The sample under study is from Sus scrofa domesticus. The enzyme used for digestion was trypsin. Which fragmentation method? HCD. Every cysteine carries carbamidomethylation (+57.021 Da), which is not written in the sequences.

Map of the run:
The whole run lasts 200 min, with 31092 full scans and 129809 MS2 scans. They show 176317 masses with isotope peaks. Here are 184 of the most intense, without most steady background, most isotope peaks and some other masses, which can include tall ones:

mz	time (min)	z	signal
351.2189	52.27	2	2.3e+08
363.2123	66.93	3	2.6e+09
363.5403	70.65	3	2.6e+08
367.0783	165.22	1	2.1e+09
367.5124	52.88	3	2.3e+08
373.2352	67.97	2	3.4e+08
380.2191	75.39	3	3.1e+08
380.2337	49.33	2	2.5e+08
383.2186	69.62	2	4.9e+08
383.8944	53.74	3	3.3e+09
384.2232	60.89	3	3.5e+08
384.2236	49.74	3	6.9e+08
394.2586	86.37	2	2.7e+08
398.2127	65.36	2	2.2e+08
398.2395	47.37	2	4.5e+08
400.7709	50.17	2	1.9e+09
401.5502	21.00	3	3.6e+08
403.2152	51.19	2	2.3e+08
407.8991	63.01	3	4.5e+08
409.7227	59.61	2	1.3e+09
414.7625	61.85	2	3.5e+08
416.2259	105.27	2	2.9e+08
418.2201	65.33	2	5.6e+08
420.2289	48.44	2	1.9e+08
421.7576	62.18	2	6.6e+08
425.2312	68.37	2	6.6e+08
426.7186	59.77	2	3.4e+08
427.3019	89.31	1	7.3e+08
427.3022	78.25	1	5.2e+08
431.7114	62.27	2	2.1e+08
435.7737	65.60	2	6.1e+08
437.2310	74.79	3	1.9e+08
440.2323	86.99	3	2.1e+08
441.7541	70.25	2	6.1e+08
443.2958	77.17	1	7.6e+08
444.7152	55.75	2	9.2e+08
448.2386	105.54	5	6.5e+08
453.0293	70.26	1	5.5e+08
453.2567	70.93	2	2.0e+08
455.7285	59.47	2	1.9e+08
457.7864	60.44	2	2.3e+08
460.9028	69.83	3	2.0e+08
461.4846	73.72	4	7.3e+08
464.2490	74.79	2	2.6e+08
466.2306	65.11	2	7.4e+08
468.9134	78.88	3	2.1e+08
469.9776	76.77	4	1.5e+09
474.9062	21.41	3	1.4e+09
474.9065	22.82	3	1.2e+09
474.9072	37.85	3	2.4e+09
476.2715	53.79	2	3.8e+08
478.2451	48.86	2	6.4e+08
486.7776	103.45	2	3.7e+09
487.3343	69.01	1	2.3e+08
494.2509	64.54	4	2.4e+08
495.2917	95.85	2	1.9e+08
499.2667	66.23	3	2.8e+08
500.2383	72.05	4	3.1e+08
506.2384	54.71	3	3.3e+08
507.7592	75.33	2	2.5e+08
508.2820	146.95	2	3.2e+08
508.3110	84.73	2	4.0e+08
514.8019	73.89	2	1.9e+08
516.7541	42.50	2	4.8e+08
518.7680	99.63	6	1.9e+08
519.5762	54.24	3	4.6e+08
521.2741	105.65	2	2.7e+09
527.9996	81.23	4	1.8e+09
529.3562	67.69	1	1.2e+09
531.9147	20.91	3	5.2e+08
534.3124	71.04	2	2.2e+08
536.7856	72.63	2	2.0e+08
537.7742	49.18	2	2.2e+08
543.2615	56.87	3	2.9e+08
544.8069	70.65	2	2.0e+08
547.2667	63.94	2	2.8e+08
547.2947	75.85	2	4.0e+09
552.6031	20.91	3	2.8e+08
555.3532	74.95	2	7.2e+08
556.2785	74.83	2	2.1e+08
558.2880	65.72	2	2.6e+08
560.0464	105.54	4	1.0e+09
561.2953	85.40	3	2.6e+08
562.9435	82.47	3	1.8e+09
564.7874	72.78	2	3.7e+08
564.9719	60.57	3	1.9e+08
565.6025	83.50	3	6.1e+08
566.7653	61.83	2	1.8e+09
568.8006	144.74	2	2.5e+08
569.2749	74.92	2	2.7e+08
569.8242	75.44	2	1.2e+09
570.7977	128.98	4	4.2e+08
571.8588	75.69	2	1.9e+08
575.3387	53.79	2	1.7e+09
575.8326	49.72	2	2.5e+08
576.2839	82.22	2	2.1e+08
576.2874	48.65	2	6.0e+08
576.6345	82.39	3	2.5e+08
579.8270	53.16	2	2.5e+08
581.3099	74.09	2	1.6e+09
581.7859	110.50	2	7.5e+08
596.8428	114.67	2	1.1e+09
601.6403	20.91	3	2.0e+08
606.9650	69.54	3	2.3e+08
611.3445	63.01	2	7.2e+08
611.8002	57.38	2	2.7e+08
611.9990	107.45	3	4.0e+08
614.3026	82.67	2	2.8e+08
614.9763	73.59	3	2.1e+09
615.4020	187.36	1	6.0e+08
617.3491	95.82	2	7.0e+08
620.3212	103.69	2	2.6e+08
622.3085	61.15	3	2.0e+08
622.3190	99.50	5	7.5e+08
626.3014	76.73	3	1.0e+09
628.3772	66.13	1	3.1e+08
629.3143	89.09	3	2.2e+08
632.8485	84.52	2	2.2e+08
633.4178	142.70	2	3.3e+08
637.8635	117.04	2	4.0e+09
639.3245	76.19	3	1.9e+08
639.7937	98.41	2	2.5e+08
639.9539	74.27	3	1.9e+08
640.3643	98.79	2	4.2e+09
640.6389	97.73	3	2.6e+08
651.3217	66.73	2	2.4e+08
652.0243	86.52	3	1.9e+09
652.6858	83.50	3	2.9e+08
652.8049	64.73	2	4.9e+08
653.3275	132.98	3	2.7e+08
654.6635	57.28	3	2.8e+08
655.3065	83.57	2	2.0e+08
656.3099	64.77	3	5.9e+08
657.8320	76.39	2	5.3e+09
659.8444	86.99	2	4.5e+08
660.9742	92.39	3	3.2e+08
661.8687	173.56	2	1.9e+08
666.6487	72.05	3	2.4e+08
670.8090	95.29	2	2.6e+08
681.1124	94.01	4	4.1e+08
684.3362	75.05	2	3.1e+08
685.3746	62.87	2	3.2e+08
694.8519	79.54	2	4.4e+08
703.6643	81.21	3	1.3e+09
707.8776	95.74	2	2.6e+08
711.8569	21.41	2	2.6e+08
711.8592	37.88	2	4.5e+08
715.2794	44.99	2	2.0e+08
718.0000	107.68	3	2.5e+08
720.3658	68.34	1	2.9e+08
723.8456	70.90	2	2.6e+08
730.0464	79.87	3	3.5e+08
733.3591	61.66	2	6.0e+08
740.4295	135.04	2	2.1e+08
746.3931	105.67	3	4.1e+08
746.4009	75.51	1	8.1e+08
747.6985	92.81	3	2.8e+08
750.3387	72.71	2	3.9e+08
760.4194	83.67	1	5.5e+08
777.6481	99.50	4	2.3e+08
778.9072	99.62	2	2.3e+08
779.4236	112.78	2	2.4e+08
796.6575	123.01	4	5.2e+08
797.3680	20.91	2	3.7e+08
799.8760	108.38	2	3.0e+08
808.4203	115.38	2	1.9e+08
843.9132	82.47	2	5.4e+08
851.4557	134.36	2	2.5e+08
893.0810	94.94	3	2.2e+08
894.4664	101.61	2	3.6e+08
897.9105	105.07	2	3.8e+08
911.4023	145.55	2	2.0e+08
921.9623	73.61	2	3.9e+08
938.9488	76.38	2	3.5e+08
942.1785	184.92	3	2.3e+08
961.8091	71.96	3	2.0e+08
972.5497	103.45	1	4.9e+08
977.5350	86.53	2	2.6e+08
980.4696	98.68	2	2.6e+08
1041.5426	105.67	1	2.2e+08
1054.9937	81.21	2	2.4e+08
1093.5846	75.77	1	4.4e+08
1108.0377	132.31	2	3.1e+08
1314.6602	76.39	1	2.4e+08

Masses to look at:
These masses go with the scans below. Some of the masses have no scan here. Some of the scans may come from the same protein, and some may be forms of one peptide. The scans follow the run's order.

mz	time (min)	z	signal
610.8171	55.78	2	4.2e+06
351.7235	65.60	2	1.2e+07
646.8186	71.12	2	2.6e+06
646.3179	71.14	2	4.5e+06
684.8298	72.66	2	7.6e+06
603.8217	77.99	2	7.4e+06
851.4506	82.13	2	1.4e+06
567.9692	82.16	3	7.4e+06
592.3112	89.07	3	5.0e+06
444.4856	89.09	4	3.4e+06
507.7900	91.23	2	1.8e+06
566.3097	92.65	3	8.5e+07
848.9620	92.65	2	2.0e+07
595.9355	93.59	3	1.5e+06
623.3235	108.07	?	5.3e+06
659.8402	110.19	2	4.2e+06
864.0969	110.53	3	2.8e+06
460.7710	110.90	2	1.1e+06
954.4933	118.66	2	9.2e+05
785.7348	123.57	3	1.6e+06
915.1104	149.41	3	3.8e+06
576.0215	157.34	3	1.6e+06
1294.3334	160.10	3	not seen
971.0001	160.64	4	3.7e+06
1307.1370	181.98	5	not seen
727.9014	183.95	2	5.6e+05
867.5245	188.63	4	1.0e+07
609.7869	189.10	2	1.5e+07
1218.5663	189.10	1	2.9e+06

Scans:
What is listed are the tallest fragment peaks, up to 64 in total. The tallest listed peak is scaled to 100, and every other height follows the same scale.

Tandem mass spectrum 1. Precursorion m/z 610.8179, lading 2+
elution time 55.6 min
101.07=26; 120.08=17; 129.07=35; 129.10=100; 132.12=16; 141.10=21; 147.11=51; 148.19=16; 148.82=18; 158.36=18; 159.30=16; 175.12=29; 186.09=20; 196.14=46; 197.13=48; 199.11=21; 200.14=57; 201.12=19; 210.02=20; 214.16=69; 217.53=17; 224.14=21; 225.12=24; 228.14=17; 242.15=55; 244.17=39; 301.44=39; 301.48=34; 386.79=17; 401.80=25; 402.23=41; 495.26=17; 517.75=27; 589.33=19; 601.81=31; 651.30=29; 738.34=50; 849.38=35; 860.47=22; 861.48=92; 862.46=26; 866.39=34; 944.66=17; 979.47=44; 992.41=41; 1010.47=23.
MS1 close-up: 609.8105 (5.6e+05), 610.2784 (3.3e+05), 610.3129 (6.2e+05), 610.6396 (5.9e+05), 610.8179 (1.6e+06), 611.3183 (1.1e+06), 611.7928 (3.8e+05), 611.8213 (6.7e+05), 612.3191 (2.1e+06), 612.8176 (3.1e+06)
What it could be:
1) QILQENYGQK [99%]
Source protein: Farnesyl pyrophosphate synthase (A0A481DNJ7)
Fragment assignments: a1 at 101.07; y1-H2O at 129.10; y1 at 147.11; a2 at 214.16; b2-H2O at 224.14; b2-NH3 at 225.12; b2 at 242.15; y4 at 495.26; precursor-H2O^2 at 601.81; y6 at 738.34; y7-NH3 at 849.38; y7 at 866.39; y8 at 979.47

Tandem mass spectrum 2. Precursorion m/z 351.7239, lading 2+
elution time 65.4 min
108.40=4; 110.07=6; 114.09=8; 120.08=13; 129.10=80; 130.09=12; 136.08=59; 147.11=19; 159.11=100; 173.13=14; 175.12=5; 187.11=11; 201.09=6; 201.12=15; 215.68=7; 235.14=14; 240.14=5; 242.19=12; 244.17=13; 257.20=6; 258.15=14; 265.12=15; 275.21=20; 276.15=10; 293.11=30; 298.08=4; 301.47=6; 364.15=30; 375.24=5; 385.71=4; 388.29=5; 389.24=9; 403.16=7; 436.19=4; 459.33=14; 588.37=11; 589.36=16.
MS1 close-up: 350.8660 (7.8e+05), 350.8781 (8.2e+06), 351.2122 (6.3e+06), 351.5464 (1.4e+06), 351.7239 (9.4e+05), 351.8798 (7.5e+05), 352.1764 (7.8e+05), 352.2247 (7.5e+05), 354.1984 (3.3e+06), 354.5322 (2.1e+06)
What it could be:
1) ISLISGI [15%]
2) LSILSGL [15%]
3) LSLLSGL [15%]
4) ISLLSGL [15%]
Source protein: RNA-directed DNA polymerase (A0A8D2BTF3), if the peptide is right
Fragment assignments (first sequence): y1-H2O at 114.09; a2 at 173.13; b2 at 201.12; y3-H2O at 258.15; y3 at 276.15; y4 at 389.24; y6 at 589.36

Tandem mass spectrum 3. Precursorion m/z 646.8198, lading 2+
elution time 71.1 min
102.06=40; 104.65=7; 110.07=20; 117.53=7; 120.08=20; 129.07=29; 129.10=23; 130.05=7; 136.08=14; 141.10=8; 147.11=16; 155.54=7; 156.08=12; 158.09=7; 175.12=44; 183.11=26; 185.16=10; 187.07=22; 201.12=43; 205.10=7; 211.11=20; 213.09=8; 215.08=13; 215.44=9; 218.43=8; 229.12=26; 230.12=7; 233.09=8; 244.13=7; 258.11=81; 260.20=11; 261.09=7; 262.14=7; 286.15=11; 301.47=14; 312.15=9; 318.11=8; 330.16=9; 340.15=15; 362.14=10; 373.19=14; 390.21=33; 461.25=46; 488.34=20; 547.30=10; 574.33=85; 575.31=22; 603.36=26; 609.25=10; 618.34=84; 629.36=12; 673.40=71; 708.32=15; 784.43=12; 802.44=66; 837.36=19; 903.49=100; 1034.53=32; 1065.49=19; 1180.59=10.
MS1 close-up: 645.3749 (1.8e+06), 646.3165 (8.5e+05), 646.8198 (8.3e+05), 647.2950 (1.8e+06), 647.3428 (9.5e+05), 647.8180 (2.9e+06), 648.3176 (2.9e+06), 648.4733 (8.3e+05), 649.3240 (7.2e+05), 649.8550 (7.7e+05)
What it could be:
1) AGEMTEVLASQR at M+1 [99%]
Source protein: SEC14 like lipid binding 2 (SEC14L2, A0A4X1VC47)
Fragment assignments: immonium E at 102.06; b2 at 129.07; y1-NH3 at 158.09; y1 at 175.12; GE internal at 187.07; EV-CO internal at 201.12; MT-CO internal at 205.10; EV-H2O internal at 211.11; MT-H2O internal at 215.08; EV internal at 229.12; a3 at 230.12; MT internal at 233.09; b3 at 258.11; EM internal at 261.09; y2-NH3 at 286.15; TEV-H2O internal at 312.15; GEM internal at 318.11; TEV internal at 330.16; EMT internal at 362.14; y3 at 390.21; y4 at 461.25; y5 at 574.33; y6 at 673.40; y7-H2O at 784.43; y7 at 802.44; y8 at 903.49; y9 at 1034.53

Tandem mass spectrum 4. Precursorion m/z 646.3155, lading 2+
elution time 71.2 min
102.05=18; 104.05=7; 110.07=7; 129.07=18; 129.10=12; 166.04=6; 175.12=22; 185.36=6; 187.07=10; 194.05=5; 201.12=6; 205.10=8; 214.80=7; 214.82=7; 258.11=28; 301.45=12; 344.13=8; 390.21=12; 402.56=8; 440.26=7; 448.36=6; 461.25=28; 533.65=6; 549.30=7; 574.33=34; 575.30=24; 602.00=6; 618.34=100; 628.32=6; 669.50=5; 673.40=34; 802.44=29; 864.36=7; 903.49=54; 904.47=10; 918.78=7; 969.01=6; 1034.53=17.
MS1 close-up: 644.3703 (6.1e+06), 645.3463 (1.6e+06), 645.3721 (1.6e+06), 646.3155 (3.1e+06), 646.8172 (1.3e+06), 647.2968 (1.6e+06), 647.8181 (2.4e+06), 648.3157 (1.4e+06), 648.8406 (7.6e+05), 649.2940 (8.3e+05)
What it could be:
1) AGEMTEVLASQR [90%]
Source protein: SEC14 like lipid binding 2 (SEC14L2, A0A4X1VC47)
Fragment assignments: immonium E at 102.05; immonium M at 104.05; b2 at 129.07; y1 at 175.12; GE internal at 187.07; b3 at 258.11; y3 at 390.21; y4 at 461.25; y5 at 574.33; y6 at 673.40; y7 at 802.44; y8 at 903.49; y9 at 1034.53

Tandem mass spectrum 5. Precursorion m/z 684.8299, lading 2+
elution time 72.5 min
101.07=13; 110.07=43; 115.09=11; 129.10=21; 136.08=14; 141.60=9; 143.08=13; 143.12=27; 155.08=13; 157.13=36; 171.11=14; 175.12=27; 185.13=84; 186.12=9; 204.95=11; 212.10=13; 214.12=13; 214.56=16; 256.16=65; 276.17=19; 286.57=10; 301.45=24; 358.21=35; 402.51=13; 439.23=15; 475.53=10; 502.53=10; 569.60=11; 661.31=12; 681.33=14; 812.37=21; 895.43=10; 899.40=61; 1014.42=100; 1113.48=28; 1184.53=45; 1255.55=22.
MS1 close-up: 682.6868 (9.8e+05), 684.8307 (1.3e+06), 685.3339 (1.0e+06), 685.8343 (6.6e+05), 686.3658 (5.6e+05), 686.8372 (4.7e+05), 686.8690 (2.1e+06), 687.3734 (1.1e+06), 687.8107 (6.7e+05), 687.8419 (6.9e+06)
What it could be:
1) IAAVDSMNQYTR [99%]
Source protein: Kynurenine--oxoglutarate transaminase 3 (KYAT3, A0A8D1N135)
Fragment assignments: immonium Q at 101.07; AA-CO internal at 115.09; immonium Y at 136.08; AA internal at 143.08; AV-CO internal at 143.12; a2 at 157.13; AV internal at 171.11; y1 at 175.12; b2 at 185.13; b3 at 256.16; y2 at 276.17; y3 at 439.23; y5 at 681.33; y6 at 812.37; y7 at 899.40; y8 at 1014.42; y9 at 1113.48; y10 at 1184.53; y11 at 1255.55

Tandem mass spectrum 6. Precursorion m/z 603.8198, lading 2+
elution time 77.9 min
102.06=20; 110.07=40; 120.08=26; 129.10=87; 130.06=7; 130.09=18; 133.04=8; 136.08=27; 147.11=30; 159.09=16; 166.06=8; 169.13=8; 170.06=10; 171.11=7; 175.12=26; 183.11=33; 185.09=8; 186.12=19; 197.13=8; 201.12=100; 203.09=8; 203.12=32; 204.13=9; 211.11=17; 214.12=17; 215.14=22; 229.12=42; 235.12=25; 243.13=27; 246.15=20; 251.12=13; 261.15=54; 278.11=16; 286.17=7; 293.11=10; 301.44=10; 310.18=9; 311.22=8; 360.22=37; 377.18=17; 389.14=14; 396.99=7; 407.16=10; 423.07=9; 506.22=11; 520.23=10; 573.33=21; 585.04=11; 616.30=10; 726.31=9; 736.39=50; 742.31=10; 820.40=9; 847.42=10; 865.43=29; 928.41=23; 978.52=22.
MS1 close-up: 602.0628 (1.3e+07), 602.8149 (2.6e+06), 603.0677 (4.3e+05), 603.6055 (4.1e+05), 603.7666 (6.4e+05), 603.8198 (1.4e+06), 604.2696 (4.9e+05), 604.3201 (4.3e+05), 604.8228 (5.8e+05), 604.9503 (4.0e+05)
What it could be:
1) EVLEYNVVGGK [99%]
Source protein: Farnesyl pyrophosphate synthase (A0A481DNJ7)
Fragment assignments: a1 at 102.06; y1-H2O at 129.10; y1-NH3 at 130.09; immonium Y at 136.08; y1 at 147.11; y2-H2O at 186.12; a2 at 201.12; y2 at 204.13; b2-H2O at 211.11; NV internal at 214.12; LE-CO internal at 215.14; b2 at 229.12; LE internal at 243.13; y3 at 261.15; YN internal at 278.11; EY internal at 293.11; y4 at 360.22; YNV internal at 377.18; EYN-H2O internal at 389.14; EYN internal at 407.16; EYNV internal at 506.22; LEYN internal at 520.23; y6 at 573.33; b5-H2O at 616.30; y7 at 736.39; b7 at 847.42; y8 at 865.43; y9 at 978.52

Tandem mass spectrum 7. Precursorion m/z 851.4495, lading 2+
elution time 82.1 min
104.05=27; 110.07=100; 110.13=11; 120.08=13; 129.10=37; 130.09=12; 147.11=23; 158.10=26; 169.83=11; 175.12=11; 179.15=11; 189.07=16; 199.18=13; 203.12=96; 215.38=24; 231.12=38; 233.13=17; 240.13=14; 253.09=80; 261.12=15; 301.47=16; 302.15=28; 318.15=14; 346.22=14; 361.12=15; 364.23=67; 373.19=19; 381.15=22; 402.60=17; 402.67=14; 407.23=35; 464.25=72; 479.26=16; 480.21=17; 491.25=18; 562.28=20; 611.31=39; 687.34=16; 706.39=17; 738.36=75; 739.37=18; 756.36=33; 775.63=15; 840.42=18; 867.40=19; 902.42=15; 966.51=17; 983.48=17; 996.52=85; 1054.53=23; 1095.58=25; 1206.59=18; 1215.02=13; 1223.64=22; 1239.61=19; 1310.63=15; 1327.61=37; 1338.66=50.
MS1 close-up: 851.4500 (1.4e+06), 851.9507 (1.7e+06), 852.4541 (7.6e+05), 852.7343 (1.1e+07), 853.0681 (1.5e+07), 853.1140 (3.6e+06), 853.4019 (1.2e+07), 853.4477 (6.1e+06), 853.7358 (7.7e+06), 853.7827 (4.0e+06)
What it could be:
1) LLHDQVGVTQFGPYK [99%]
Source protein: Coatomer subunit alpha (A0A8D1HYW8)
Fragment assignments: immonium H at 110.07; immonium F at 120.08; y1-H2O at 129.10; y1-NH3 at 130.09; y1 at 147.11; a2 at 199.18; PY-CO internal at 233.13; HD internal at 253.09; PY internal at 261.12; FGP internal at 302.15; GPY internal at 318.15; b3-H2O at 346.22; b3 at 364.23; HDQ internal at 381.15; y3 at 407.23; y4 at 464.25; b4 at 479.26; y5 at 611.31; b6 at 706.39; y13^2 at 738.36; y6 at 739.37; y7 at 840.42; y9 at 996.52; y10 at 1095.58; y11 at 1223.64; y12 at 1338.66

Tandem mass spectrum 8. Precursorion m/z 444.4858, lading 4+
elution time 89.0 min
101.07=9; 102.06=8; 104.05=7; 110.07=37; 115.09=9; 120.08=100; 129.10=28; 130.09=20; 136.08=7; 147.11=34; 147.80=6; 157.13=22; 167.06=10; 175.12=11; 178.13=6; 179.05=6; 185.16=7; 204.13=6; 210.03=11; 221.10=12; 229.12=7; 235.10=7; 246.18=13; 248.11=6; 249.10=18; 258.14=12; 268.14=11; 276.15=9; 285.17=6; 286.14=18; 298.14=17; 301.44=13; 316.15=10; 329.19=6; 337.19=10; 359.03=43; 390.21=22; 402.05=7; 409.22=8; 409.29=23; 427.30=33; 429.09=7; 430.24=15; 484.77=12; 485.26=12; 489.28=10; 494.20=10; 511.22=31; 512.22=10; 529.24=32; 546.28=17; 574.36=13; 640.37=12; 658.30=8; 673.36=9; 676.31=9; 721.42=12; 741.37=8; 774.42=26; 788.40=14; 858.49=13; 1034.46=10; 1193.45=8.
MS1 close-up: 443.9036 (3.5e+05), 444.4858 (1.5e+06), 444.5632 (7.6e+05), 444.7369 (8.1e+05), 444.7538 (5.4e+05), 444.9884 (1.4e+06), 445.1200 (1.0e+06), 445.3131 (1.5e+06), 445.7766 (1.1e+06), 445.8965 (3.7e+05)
What it could be:
1) ERQDFIQHFSQIVK [99%]
Source protein: Farnesyl pyrophosphate synthase (A0A481DNJ7)
Fragment assignments: immonium Q at 101.07; a1 at 102.06; immonium H at 110.07; immonium F at 120.08; y1-H2O at 129.10; y1-NH3 at 130.09; y1 at 147.11; y2 at 246.18; b2-H2O at 268.14; y8-H2O^2 at 484.77; y8-NH3^2 at 485.26; b4-H2O at 511.22; b4 at 529.24; y5 at 574.36; b5-H2O at 658.30; b5 at 676.31; y6 at 721.42; y7 at 858.49

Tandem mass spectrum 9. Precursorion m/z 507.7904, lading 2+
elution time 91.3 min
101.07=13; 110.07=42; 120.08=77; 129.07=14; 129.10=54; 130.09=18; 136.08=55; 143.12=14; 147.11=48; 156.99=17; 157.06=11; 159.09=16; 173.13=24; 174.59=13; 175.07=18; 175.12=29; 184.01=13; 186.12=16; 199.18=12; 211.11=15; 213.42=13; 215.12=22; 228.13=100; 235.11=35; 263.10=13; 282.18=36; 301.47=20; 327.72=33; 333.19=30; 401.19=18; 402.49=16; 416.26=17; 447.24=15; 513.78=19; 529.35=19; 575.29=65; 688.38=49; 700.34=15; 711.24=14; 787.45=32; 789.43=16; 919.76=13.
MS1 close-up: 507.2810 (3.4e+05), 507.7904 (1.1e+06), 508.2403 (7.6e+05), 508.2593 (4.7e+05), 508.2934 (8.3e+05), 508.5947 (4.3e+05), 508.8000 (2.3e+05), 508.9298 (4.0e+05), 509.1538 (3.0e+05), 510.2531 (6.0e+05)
What it could be:
1) INVLGANWK [99%]
Source protein: SEC14 like lipid binding 2 (SEC14L2, A0A4X1VC47)
Fragment assignments: y1-H2O at 129.10; y1-NH3 at 130.09; y1 at 147.11; immonium W at 159.09; b2-NH3 at 211.11; b2 at 228.13; y2 at 333.19; y3 at 447.24; y5 at 575.29; y6 at 688.38; y7 at 787.45

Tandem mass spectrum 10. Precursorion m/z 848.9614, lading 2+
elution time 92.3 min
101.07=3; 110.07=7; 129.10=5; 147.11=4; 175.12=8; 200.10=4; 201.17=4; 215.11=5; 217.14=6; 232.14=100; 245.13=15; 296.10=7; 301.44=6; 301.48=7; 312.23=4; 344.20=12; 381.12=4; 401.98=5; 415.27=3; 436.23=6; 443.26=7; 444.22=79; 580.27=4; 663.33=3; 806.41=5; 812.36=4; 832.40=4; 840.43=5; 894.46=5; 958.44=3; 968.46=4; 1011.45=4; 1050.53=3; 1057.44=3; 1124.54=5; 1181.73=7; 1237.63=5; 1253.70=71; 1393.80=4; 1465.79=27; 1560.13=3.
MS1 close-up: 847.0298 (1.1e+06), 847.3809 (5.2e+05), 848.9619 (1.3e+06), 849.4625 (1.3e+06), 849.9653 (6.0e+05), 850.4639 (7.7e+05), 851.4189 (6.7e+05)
What it could be:
1) MLVVLLQANRDPDGR [90%]
Source protein: Annexin (A0A8D0ZKN2)
Fragment assignments: immonium Q at 101.07; y1 at 175.12; QA internal at 200.10; y2-NH3 at 215.11; a2 at 217.14; y2 at 232.14; b2 at 245.13; LVV internal at 312.23; b3 at 344.20; a4 at 415.27; b4 at 443.26; y4 at 444.22; y7-NH3 at 812.36; y9-NH3 at 1011.45; y10-NH3 at 1124.54; y11-NH3 at 1237.63; b11 at 1253.70; b13 at 1465.79

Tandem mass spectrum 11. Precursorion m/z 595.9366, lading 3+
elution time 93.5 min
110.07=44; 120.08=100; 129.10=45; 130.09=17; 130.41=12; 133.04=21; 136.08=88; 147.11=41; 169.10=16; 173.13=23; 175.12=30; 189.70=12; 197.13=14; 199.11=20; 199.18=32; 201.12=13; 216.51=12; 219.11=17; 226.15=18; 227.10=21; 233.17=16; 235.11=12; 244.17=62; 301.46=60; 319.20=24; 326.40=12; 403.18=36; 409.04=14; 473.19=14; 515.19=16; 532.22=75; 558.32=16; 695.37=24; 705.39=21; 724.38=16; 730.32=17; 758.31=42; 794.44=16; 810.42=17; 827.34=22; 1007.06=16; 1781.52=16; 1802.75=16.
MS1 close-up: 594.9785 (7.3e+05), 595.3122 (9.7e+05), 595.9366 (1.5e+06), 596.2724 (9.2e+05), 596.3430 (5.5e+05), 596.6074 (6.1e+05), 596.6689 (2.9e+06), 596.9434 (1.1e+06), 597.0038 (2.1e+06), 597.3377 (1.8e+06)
What it could be:
1) RMDEPECYFNSLPK [99%]
Source protein: Kynurenine--oxoglutarate transaminase 3 (KYAT3, A0A8D1N135)
Fragment assignments: immonium F at 120.08; y1-H2O at 129.10; y1-NH3 at 130.09; immonium C(cam) at 133.04; immonium Y at 136.08; y1 at 147.11; SL-CO internal at 173.13; EP-CO internal at 199.11; SL internal at 201.12; y2-H2O at 226.15; EP internal at 227.10; y2 at 244.17; b3 at 403.18; b4-NH3 at 515.19; b4 at 532.22; y5 at 558.32; y6 at 705.39; a6 at 730.32; b6 at 758.31

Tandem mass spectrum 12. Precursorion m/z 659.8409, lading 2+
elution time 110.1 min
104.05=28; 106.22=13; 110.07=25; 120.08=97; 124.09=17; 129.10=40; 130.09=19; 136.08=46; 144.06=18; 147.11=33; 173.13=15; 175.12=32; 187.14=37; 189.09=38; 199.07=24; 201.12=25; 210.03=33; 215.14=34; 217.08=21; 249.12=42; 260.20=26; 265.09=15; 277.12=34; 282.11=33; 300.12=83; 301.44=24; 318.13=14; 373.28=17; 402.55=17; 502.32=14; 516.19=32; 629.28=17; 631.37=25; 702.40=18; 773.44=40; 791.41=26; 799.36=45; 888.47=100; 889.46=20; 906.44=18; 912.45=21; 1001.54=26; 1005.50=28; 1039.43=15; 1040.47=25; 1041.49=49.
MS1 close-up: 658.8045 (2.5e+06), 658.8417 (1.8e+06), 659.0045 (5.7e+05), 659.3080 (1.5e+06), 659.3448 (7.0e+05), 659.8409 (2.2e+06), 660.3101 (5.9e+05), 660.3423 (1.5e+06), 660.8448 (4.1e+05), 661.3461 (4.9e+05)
What it could be:
1) DTTLDAAEEIIK [99%]
Source protein: Kynurenine--oxoglutarate transaminase 3 (KYAT3, A0A8D1N135)
Fragment assignments: y1-H2O at 129.10; y1-NH3 at 130.09; y1 at 147.11; a2 at 189.09; b2-H2O at 199.07; b2 at 217.08; y2 at 260.20; b3-H2O at 300.12; b3 at 318.13; y3 at 373.28; y4 at 502.32; y5 at 631.37; y6 at 702.40; y7 at 773.44; b8-H2O at 799.36; y8 at 888.47; y9 at 1001.54

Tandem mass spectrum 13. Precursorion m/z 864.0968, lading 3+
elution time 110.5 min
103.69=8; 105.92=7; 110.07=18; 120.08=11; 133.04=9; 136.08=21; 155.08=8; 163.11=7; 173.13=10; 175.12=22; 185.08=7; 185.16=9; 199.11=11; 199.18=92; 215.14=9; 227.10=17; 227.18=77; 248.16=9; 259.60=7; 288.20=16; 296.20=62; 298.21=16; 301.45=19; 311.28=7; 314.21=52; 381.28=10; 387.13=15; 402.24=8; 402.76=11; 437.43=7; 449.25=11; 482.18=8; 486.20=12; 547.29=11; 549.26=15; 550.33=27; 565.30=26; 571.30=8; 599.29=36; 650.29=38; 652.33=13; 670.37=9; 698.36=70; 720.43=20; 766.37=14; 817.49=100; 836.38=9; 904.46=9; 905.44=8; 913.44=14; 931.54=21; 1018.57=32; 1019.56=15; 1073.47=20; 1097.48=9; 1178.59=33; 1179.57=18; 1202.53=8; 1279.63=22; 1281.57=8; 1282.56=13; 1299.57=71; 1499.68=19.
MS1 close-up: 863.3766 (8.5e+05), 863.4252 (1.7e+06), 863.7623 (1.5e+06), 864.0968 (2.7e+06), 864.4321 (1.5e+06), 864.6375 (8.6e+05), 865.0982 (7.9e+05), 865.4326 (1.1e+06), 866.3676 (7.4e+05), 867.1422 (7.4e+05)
What it could be:
1) YNAHLVPEDGTLTCSNPGIYVLR at M+1 [99%]
Source protein: SEC14 like lipid binding 2 (SEC14L2, A0A4X1VC47)
Fragment assignments: immonium H at 110.07; immonium C(cam) at 133.04; immonium Y at 136.08; y1 at 175.12; y2 at 288.20; b4 at 486.20; y4 at 550.33; b5 at 599.29; b6 at 698.36; y6 at 720.43; y7 at 817.49; y8 at 931.54; y9 at 1018.57; y10 at 1178.59; y11 at 1279.63

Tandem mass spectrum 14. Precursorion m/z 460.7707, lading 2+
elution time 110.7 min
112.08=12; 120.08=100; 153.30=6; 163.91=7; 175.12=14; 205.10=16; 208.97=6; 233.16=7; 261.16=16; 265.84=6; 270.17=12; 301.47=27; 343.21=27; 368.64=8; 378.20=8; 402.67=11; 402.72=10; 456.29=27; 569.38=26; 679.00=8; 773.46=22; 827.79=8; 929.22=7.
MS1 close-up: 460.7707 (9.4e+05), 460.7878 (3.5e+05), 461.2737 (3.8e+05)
What it could be:
1) FGFLLPAR [99%]
Source protein: Carboxypeptidase B2 (CPB2, A0A8D1BB67)
Fragment assignments: immonium F at 120.08; y1 at 175.12; b2 at 205.10; FL-CO internal at 233.16; FL internal at 261.16; y3 at 343.21; y4 at 456.29; y5 at 569.38

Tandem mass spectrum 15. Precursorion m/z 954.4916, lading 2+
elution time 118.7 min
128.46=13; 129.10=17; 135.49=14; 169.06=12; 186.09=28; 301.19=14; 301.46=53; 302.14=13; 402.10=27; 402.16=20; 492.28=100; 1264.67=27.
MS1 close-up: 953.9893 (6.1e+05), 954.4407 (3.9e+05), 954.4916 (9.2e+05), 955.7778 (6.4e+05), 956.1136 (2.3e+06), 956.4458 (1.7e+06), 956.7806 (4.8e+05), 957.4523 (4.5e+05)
What it could be:
1) GQESAGIVTSDGSLIPTFK at M+1 [60%]
Source protein: Amidophosphoribosyltransferase (A0A4X1TU40), if the peptide is right
Fragment assignments: y1-H2O at 129.10; b2-NH3 at 169.06; b2 at 186.09; b4 at 402.16; y4 at 492.28; y12 at 1264.67

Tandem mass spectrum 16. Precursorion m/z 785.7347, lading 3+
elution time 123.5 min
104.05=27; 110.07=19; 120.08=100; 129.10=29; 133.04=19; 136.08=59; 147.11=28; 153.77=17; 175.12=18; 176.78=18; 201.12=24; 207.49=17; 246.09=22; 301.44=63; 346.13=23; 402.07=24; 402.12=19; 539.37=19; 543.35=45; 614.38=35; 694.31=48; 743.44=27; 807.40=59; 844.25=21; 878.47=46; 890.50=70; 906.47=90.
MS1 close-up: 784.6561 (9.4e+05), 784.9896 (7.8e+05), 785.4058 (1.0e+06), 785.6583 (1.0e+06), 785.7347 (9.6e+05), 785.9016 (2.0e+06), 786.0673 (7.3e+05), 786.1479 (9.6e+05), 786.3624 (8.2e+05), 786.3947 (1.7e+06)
What it could be:
1) RFVCMLVTEDNVFEAPTVVK at M+1 [90%]
Source protein: CD166 antigen (A0A8D1GC08)
Fragment assignments: immonium M at 104.05; immonium F at 120.08; y1-H2O at 129.10; immonium C(cam) at 133.04; y1 at 147.11; VT internal at 201.12; TED internal at 346.13; y5 at 543.35; y6 at 614.38; b5 at 694.31; b6 at 807.40; a7 at 878.47; y8 at 890.50; b7 at 906.47

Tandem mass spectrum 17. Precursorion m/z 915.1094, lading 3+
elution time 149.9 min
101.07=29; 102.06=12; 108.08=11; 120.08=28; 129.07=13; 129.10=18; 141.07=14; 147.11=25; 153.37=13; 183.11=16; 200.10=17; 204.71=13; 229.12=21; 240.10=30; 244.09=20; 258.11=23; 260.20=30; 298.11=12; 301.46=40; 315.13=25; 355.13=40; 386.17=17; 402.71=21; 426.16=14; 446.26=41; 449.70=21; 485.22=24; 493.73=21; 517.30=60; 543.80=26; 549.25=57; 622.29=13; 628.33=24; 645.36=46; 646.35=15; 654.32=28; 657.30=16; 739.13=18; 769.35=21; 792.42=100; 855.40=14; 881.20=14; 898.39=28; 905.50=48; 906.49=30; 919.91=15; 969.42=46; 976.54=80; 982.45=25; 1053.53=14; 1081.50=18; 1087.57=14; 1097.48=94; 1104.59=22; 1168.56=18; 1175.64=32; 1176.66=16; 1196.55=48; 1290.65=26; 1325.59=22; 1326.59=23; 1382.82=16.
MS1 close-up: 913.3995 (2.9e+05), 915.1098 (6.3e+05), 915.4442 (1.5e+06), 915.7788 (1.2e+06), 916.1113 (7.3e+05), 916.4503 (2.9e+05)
What it could be:
1) DPDGRIDEAQVEQDAQALFQAGELK [99%]
Source protein: Annexin (A0A8D0ZKN2)
Fragment assignments: immonium Q at 101.07; immonium E at 102.06; immonium F at 120.08; AG internal at 129.07; y1-H2O at 129.10; y1 at 147.11; AQ internal at 200.10; ID internal at 229.12; EQ-H2O internal at 240.10; QD internal at 244.09; EQ internal at 258.11; y2 at 260.20; QDA internal at 315.13; DAQA internal at 386.17; y4 at 446.26; b8^2 at 449.70; b9^2 at 485.22; y5 at 517.30; y10-H2O^2 at 543.80; b10^2 at 549.25; y6-NH3 at 628.33; y6 at 645.36; b6 at 654.32; b7 at 769.35; y7 at 792.42; b8 at 898.39; y8 at 905.50; b17^2 at 919.91; b9 at 969.42; y9 at 976.54; y10-NH3 at 1087.57; b10 at 1097.48; y10 at 1104.59; a11 at 1168.56; y11 at 1175.64; b11 at 1196.55; y12 at 1290.65; b12 at 1325.59; b12 isotope at 1326.59

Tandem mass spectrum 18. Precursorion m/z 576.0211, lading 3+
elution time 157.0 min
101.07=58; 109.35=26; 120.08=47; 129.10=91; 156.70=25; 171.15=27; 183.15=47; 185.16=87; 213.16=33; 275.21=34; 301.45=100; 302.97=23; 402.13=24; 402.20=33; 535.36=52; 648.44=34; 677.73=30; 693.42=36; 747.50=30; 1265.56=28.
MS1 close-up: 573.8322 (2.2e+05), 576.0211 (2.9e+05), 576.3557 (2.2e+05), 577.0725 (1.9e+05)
What it could be:
1) VLQPLEEAVVIIFKK [90%]
Source protein: CD166 antigen (A0A8D1GC08)
Fragment assignments: immonium Q at 101.07; immonium F at 120.08; y1-H2O at 129.10; a2 at 185.16; b2 at 213.16; y2 at 275.21; y4 at 535.36; y5 at 648.44; y12^2 at 693.42; y6 at 747.50

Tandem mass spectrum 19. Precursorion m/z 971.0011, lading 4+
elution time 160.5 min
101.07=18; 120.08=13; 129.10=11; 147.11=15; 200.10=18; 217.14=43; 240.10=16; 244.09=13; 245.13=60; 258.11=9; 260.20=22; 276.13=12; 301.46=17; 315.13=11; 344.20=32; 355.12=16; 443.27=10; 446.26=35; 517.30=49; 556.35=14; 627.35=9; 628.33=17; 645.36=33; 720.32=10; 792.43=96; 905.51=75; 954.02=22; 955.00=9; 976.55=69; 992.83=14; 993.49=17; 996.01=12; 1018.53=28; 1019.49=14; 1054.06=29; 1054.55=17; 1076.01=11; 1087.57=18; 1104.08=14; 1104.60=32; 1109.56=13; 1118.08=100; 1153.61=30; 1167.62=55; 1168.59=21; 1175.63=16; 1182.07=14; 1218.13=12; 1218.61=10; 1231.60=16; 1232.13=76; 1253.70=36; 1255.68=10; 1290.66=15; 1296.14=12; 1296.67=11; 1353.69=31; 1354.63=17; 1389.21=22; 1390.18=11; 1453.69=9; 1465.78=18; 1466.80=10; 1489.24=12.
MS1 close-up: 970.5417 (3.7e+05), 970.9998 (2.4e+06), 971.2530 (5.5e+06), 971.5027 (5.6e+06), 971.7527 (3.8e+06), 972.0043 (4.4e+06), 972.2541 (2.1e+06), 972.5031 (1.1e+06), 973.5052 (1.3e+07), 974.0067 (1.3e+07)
Relative to scan 17, this peptide measures about 1137.67 Da heavier. Shared peaks include scan 17's y5, y6, y7, y8, y9, y10, y11 and y12. Shifted by that mass, divided by the ion's charge: that scan's b8^2 to 1018.53 (b18^2 here), b9^2 to 1054.06 (b19^2 here), b10^2 to 1118.08 (b20^2 here).
What it could be:
1) MLVVLLQANRDPDGRIDEAQVEQDAQALFQAGELK [99%]
Source protein: Annexin (A0A8D0ZKN2)
Fragment assignments: immonium Q at 101.07; immonium F at 120.08; y1-H2O at 129.10; y1 at 147.11; QA internal at 200.10; a2 at 217.14; EQ-H2O internal at 240.10; QD internal at 244.09; b2 at 245.13; EQ internal at 258.11; y2 at 260.20; FQ internal at 276.13; QDA internal at 315.13; b3 at 344.20; b4 at 443.27; y4 at 446.26; y5 at 517.30; b5 at 556.35; b11^2 at 627.35; y6-NH3 at 628.33; y6 at 645.36; y7 at 792.43; y8 at 905.51; b17^2 at 954.02; y9 at 976.55; b27^3 at 992.83; b18^2 at 1018.53; b19^2 at 1054.06; y10-NH3 at 1087.57; y10 at 1104.60; b20-NH3^2 at 1109.56; b20^2 at 1118.08; b21^2 at 1167.62; y11 at 1175.63; b22^2 at 1232.13; b11 at 1253.70; y12 at 1290.66; b24^2 at 1353.69; b25^2 at 1389.21; b13 at 1465.78

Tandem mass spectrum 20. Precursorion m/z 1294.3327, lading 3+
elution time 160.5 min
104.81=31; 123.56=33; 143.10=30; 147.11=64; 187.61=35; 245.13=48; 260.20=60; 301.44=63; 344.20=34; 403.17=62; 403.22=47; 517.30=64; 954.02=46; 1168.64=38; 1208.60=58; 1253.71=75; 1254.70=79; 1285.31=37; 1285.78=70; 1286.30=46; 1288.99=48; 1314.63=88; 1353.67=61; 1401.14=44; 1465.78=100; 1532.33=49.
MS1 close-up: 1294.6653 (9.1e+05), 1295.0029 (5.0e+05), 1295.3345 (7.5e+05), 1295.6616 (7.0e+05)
Same neutral mass as scan 19, in a different charge state and at about the same time. Recurring here: that scan's b3, b11, b13, b17^2, b24^2, y1, y2 and y5.
What it could be:
1) MLVVLLQANRDPDGRIDEAQVEQDAQALFQAGELK [90%]
Source protein: Annexin (A0A8D0ZKN2)
Fragment assignments: y1 at 147.11; b2 at 245.13; y2 at 260.20; b3 at 344.20; y5 at 517.30; b17^2 at 954.02; y22^2 at 1208.60; b11 at 1253.71; y24^2 at 1314.63; b24^2 at 1353.67; b13 at 1465.78

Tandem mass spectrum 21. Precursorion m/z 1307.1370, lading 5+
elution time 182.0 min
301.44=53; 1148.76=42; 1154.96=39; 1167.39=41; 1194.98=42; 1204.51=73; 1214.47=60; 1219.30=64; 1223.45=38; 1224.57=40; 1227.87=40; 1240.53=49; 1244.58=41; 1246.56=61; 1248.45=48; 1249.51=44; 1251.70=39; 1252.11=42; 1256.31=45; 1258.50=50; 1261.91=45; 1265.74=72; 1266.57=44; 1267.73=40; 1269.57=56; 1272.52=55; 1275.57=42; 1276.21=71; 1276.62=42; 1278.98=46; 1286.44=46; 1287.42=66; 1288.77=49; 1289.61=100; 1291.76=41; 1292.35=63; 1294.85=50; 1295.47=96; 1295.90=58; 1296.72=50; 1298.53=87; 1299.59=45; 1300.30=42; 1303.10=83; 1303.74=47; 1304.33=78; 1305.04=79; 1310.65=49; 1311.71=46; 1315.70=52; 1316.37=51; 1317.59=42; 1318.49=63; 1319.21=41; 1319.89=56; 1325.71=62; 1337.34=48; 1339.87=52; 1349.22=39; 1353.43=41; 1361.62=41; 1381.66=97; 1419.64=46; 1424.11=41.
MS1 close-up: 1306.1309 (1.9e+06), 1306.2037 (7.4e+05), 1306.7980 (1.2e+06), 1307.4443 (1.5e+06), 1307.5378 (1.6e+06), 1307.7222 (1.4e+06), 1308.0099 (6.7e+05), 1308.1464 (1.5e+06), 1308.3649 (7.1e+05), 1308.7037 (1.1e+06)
What it could be: no reliable match

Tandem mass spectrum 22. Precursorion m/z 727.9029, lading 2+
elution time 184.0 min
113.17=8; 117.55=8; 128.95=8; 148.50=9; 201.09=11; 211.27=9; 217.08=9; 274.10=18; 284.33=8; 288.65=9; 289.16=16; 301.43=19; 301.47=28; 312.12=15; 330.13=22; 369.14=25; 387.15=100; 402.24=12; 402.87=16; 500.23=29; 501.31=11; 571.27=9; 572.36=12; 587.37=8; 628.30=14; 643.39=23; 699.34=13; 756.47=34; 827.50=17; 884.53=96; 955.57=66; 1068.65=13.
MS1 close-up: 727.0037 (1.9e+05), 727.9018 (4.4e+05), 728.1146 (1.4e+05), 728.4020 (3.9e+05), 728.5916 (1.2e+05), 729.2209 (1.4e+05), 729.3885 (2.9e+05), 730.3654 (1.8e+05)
What it could be:
1) (ac)-ASEGLAGALAAVLGGR [99%]
Source protein: 8-oxo-dGDP phosphatase NUDT18 (A0A8D0U594)
Fragment assignments: b2 at 201.09; SE internal at 217.08; SEG internal at 274.10; y3 at 289.16; b3-H2O at 312.12; b3 at 330.13; b4-H2O at 369.14; b4 at 387.15; y4 at 402.24; b5 at 500.23; y5 at 501.31; b6 at 571.27; y6 at 572.36; b7 at 628.30; y7 at 643.39; b8 at 699.34; y8 at 756.47; y9 at 827.50; y10 at 884.53; y11 at 955.57; y12 at 1068.65

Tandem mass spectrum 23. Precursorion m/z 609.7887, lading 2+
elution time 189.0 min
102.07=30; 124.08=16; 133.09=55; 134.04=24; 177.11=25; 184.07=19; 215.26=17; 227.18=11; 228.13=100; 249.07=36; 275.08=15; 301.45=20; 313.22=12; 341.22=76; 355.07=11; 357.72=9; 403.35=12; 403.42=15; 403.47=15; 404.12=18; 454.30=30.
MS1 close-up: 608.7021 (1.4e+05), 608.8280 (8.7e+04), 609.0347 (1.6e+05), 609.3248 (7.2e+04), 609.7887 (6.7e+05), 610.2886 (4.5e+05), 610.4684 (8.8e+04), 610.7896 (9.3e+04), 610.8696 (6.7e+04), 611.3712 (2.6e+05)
What it could be:
1) (carb)-ALLLLCGGEDD [85%]
Source protein: Annexin (A0A8D0ZKN2)
Fragment assignments: y1 at 134.04; LL internal at 227.18; b2 at 228.13; y2 at 249.07; CGG internal at 275.08; a3 at 313.22; b3 at 341.22; CGGE internal at 404.12; b4 at 454.30

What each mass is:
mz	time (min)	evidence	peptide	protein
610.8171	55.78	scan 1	QILQENYGQK	Farnesyl pyrophosphate synthase (A0A481DNJ7)
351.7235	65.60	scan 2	ISLISGI (only a guess)	RNA-directed DNA polymerase (A0A8D2BTF3), if the peptide is right
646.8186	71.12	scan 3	AGEMTEVLASQR at M+1	SEC14L2
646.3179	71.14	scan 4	AGEMTEVLASQR	SEC14L2
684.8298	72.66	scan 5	IAAVDSMNQYTR	KYAT3
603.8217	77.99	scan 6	EVLEYNVVGGK	Farnesyl pyrophosphate synthase (A0A481DNJ7)
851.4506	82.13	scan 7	LLHDQVGVTQFGPYK	Coatomer subunit alpha (A0A8D1HYW8)
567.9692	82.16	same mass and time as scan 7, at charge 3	LLHDQVGVTQFGPYK	Coatomer subunit alpha (A0A8D1HYW8)
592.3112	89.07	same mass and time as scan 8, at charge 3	ERQDFIQHFSQIVK	Farnesyl pyrophosphate synthase (A0A481DNJ7)
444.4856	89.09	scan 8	ERQDFIQHFSQIVK	Farnesyl pyrophosphate synthase (A0A481DNJ7)
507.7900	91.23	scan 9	INVLGANWK	SEC14L2
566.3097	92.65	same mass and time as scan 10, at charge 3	MLVVLLQANRDPDGR	Annexin (A0A8D0ZKN2)
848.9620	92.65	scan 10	MLVVLLQANRDPDGR	Annexin (A0A8D0ZKN2)
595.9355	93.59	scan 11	RMDEPECYFNSLPK	KYAT3
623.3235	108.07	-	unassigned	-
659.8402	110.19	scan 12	DTTLDAAEEIIK	KYAT3
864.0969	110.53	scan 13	YNAHLVPEDGTLTCSNPGIYVLR at M+1	SEC14L2
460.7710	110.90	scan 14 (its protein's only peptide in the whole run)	FGFLLPAR	CPB2 (rests on one peptide)
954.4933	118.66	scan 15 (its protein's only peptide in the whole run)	GQESAGIVTSDGSLIPTFK at M+1 (uncertain)	Amidophosphoribosyltransferase (A0A4X1TU40), if the peptide is right (rests on one peptide)
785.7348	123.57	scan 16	RFVCMLVTEDNVFEAPTVVK at M+1	CD166 antigen (A0A8D1GC08)
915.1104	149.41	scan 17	DPDGRIDEAQVEQDAQALFQAGELK	Annexin (A0A8D0ZKN2)
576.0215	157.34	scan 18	VLQPLEEAVVIIFKK	CD166 antigen (A0A8D1GC08)
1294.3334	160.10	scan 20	MLVVLLQANRDPDGRIDEAQVEQDAQALFQAGELK	Annexin (A0A8D0ZKN2)
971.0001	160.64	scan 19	MLVVLLQANRDPDGRIDEAQVEQDAQALFQAGELK	Annexin (A0A8D0ZKN2)
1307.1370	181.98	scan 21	unassigned	-
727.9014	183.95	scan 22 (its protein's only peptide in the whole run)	(ac)-ASEGLAGALAAVLGGR	8-oxo-dGDP phosphatase NUDT18 (A0A8D0U594) (rests on one peptide)
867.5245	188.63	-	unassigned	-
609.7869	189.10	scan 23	(carb)-ALLLLCGGEDD	Annexin (A0A8D0ZKN2)
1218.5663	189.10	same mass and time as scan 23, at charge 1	(carb)-ALLLLCGGEDD	Annexin (A0A8D0ZKN2)

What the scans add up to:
- Scans 1, 6 and 8: 3 peptides of Farnesyl pyrophosphate synthase (A0A481DNJ7). These scans cover residues 81-94, 115-125 and 352-361 of its 421 residues.
- Scans 3, 4, 9 and 13: 3 peptides of SEC14 like lipid binding 2 (SEC14L2, A0A4X1VC47). These scans cover residues 217-225 and 330-364 of its 468 residues.
- Scans 5, 11 and 12: 3 peptides of Kynurenine--oxoglutarate transaminase 3 (KYAT3, A0A8D1N135). These scans cover residues 178-189, 421-434 and 527-538 of its 545 residues.
- Scans 10, 17, 19, 20 and 23: 4 peptides of Annexin (A0A8D0ZKN2). These scans cover residues 152-186 and 311-321 of its 321 residues.
- Scans 16 and 18: 2 peptides of CD166 antigen (A0A8D1GC08). These scans cover residues 70-89 and 136-150 of its 543 residues.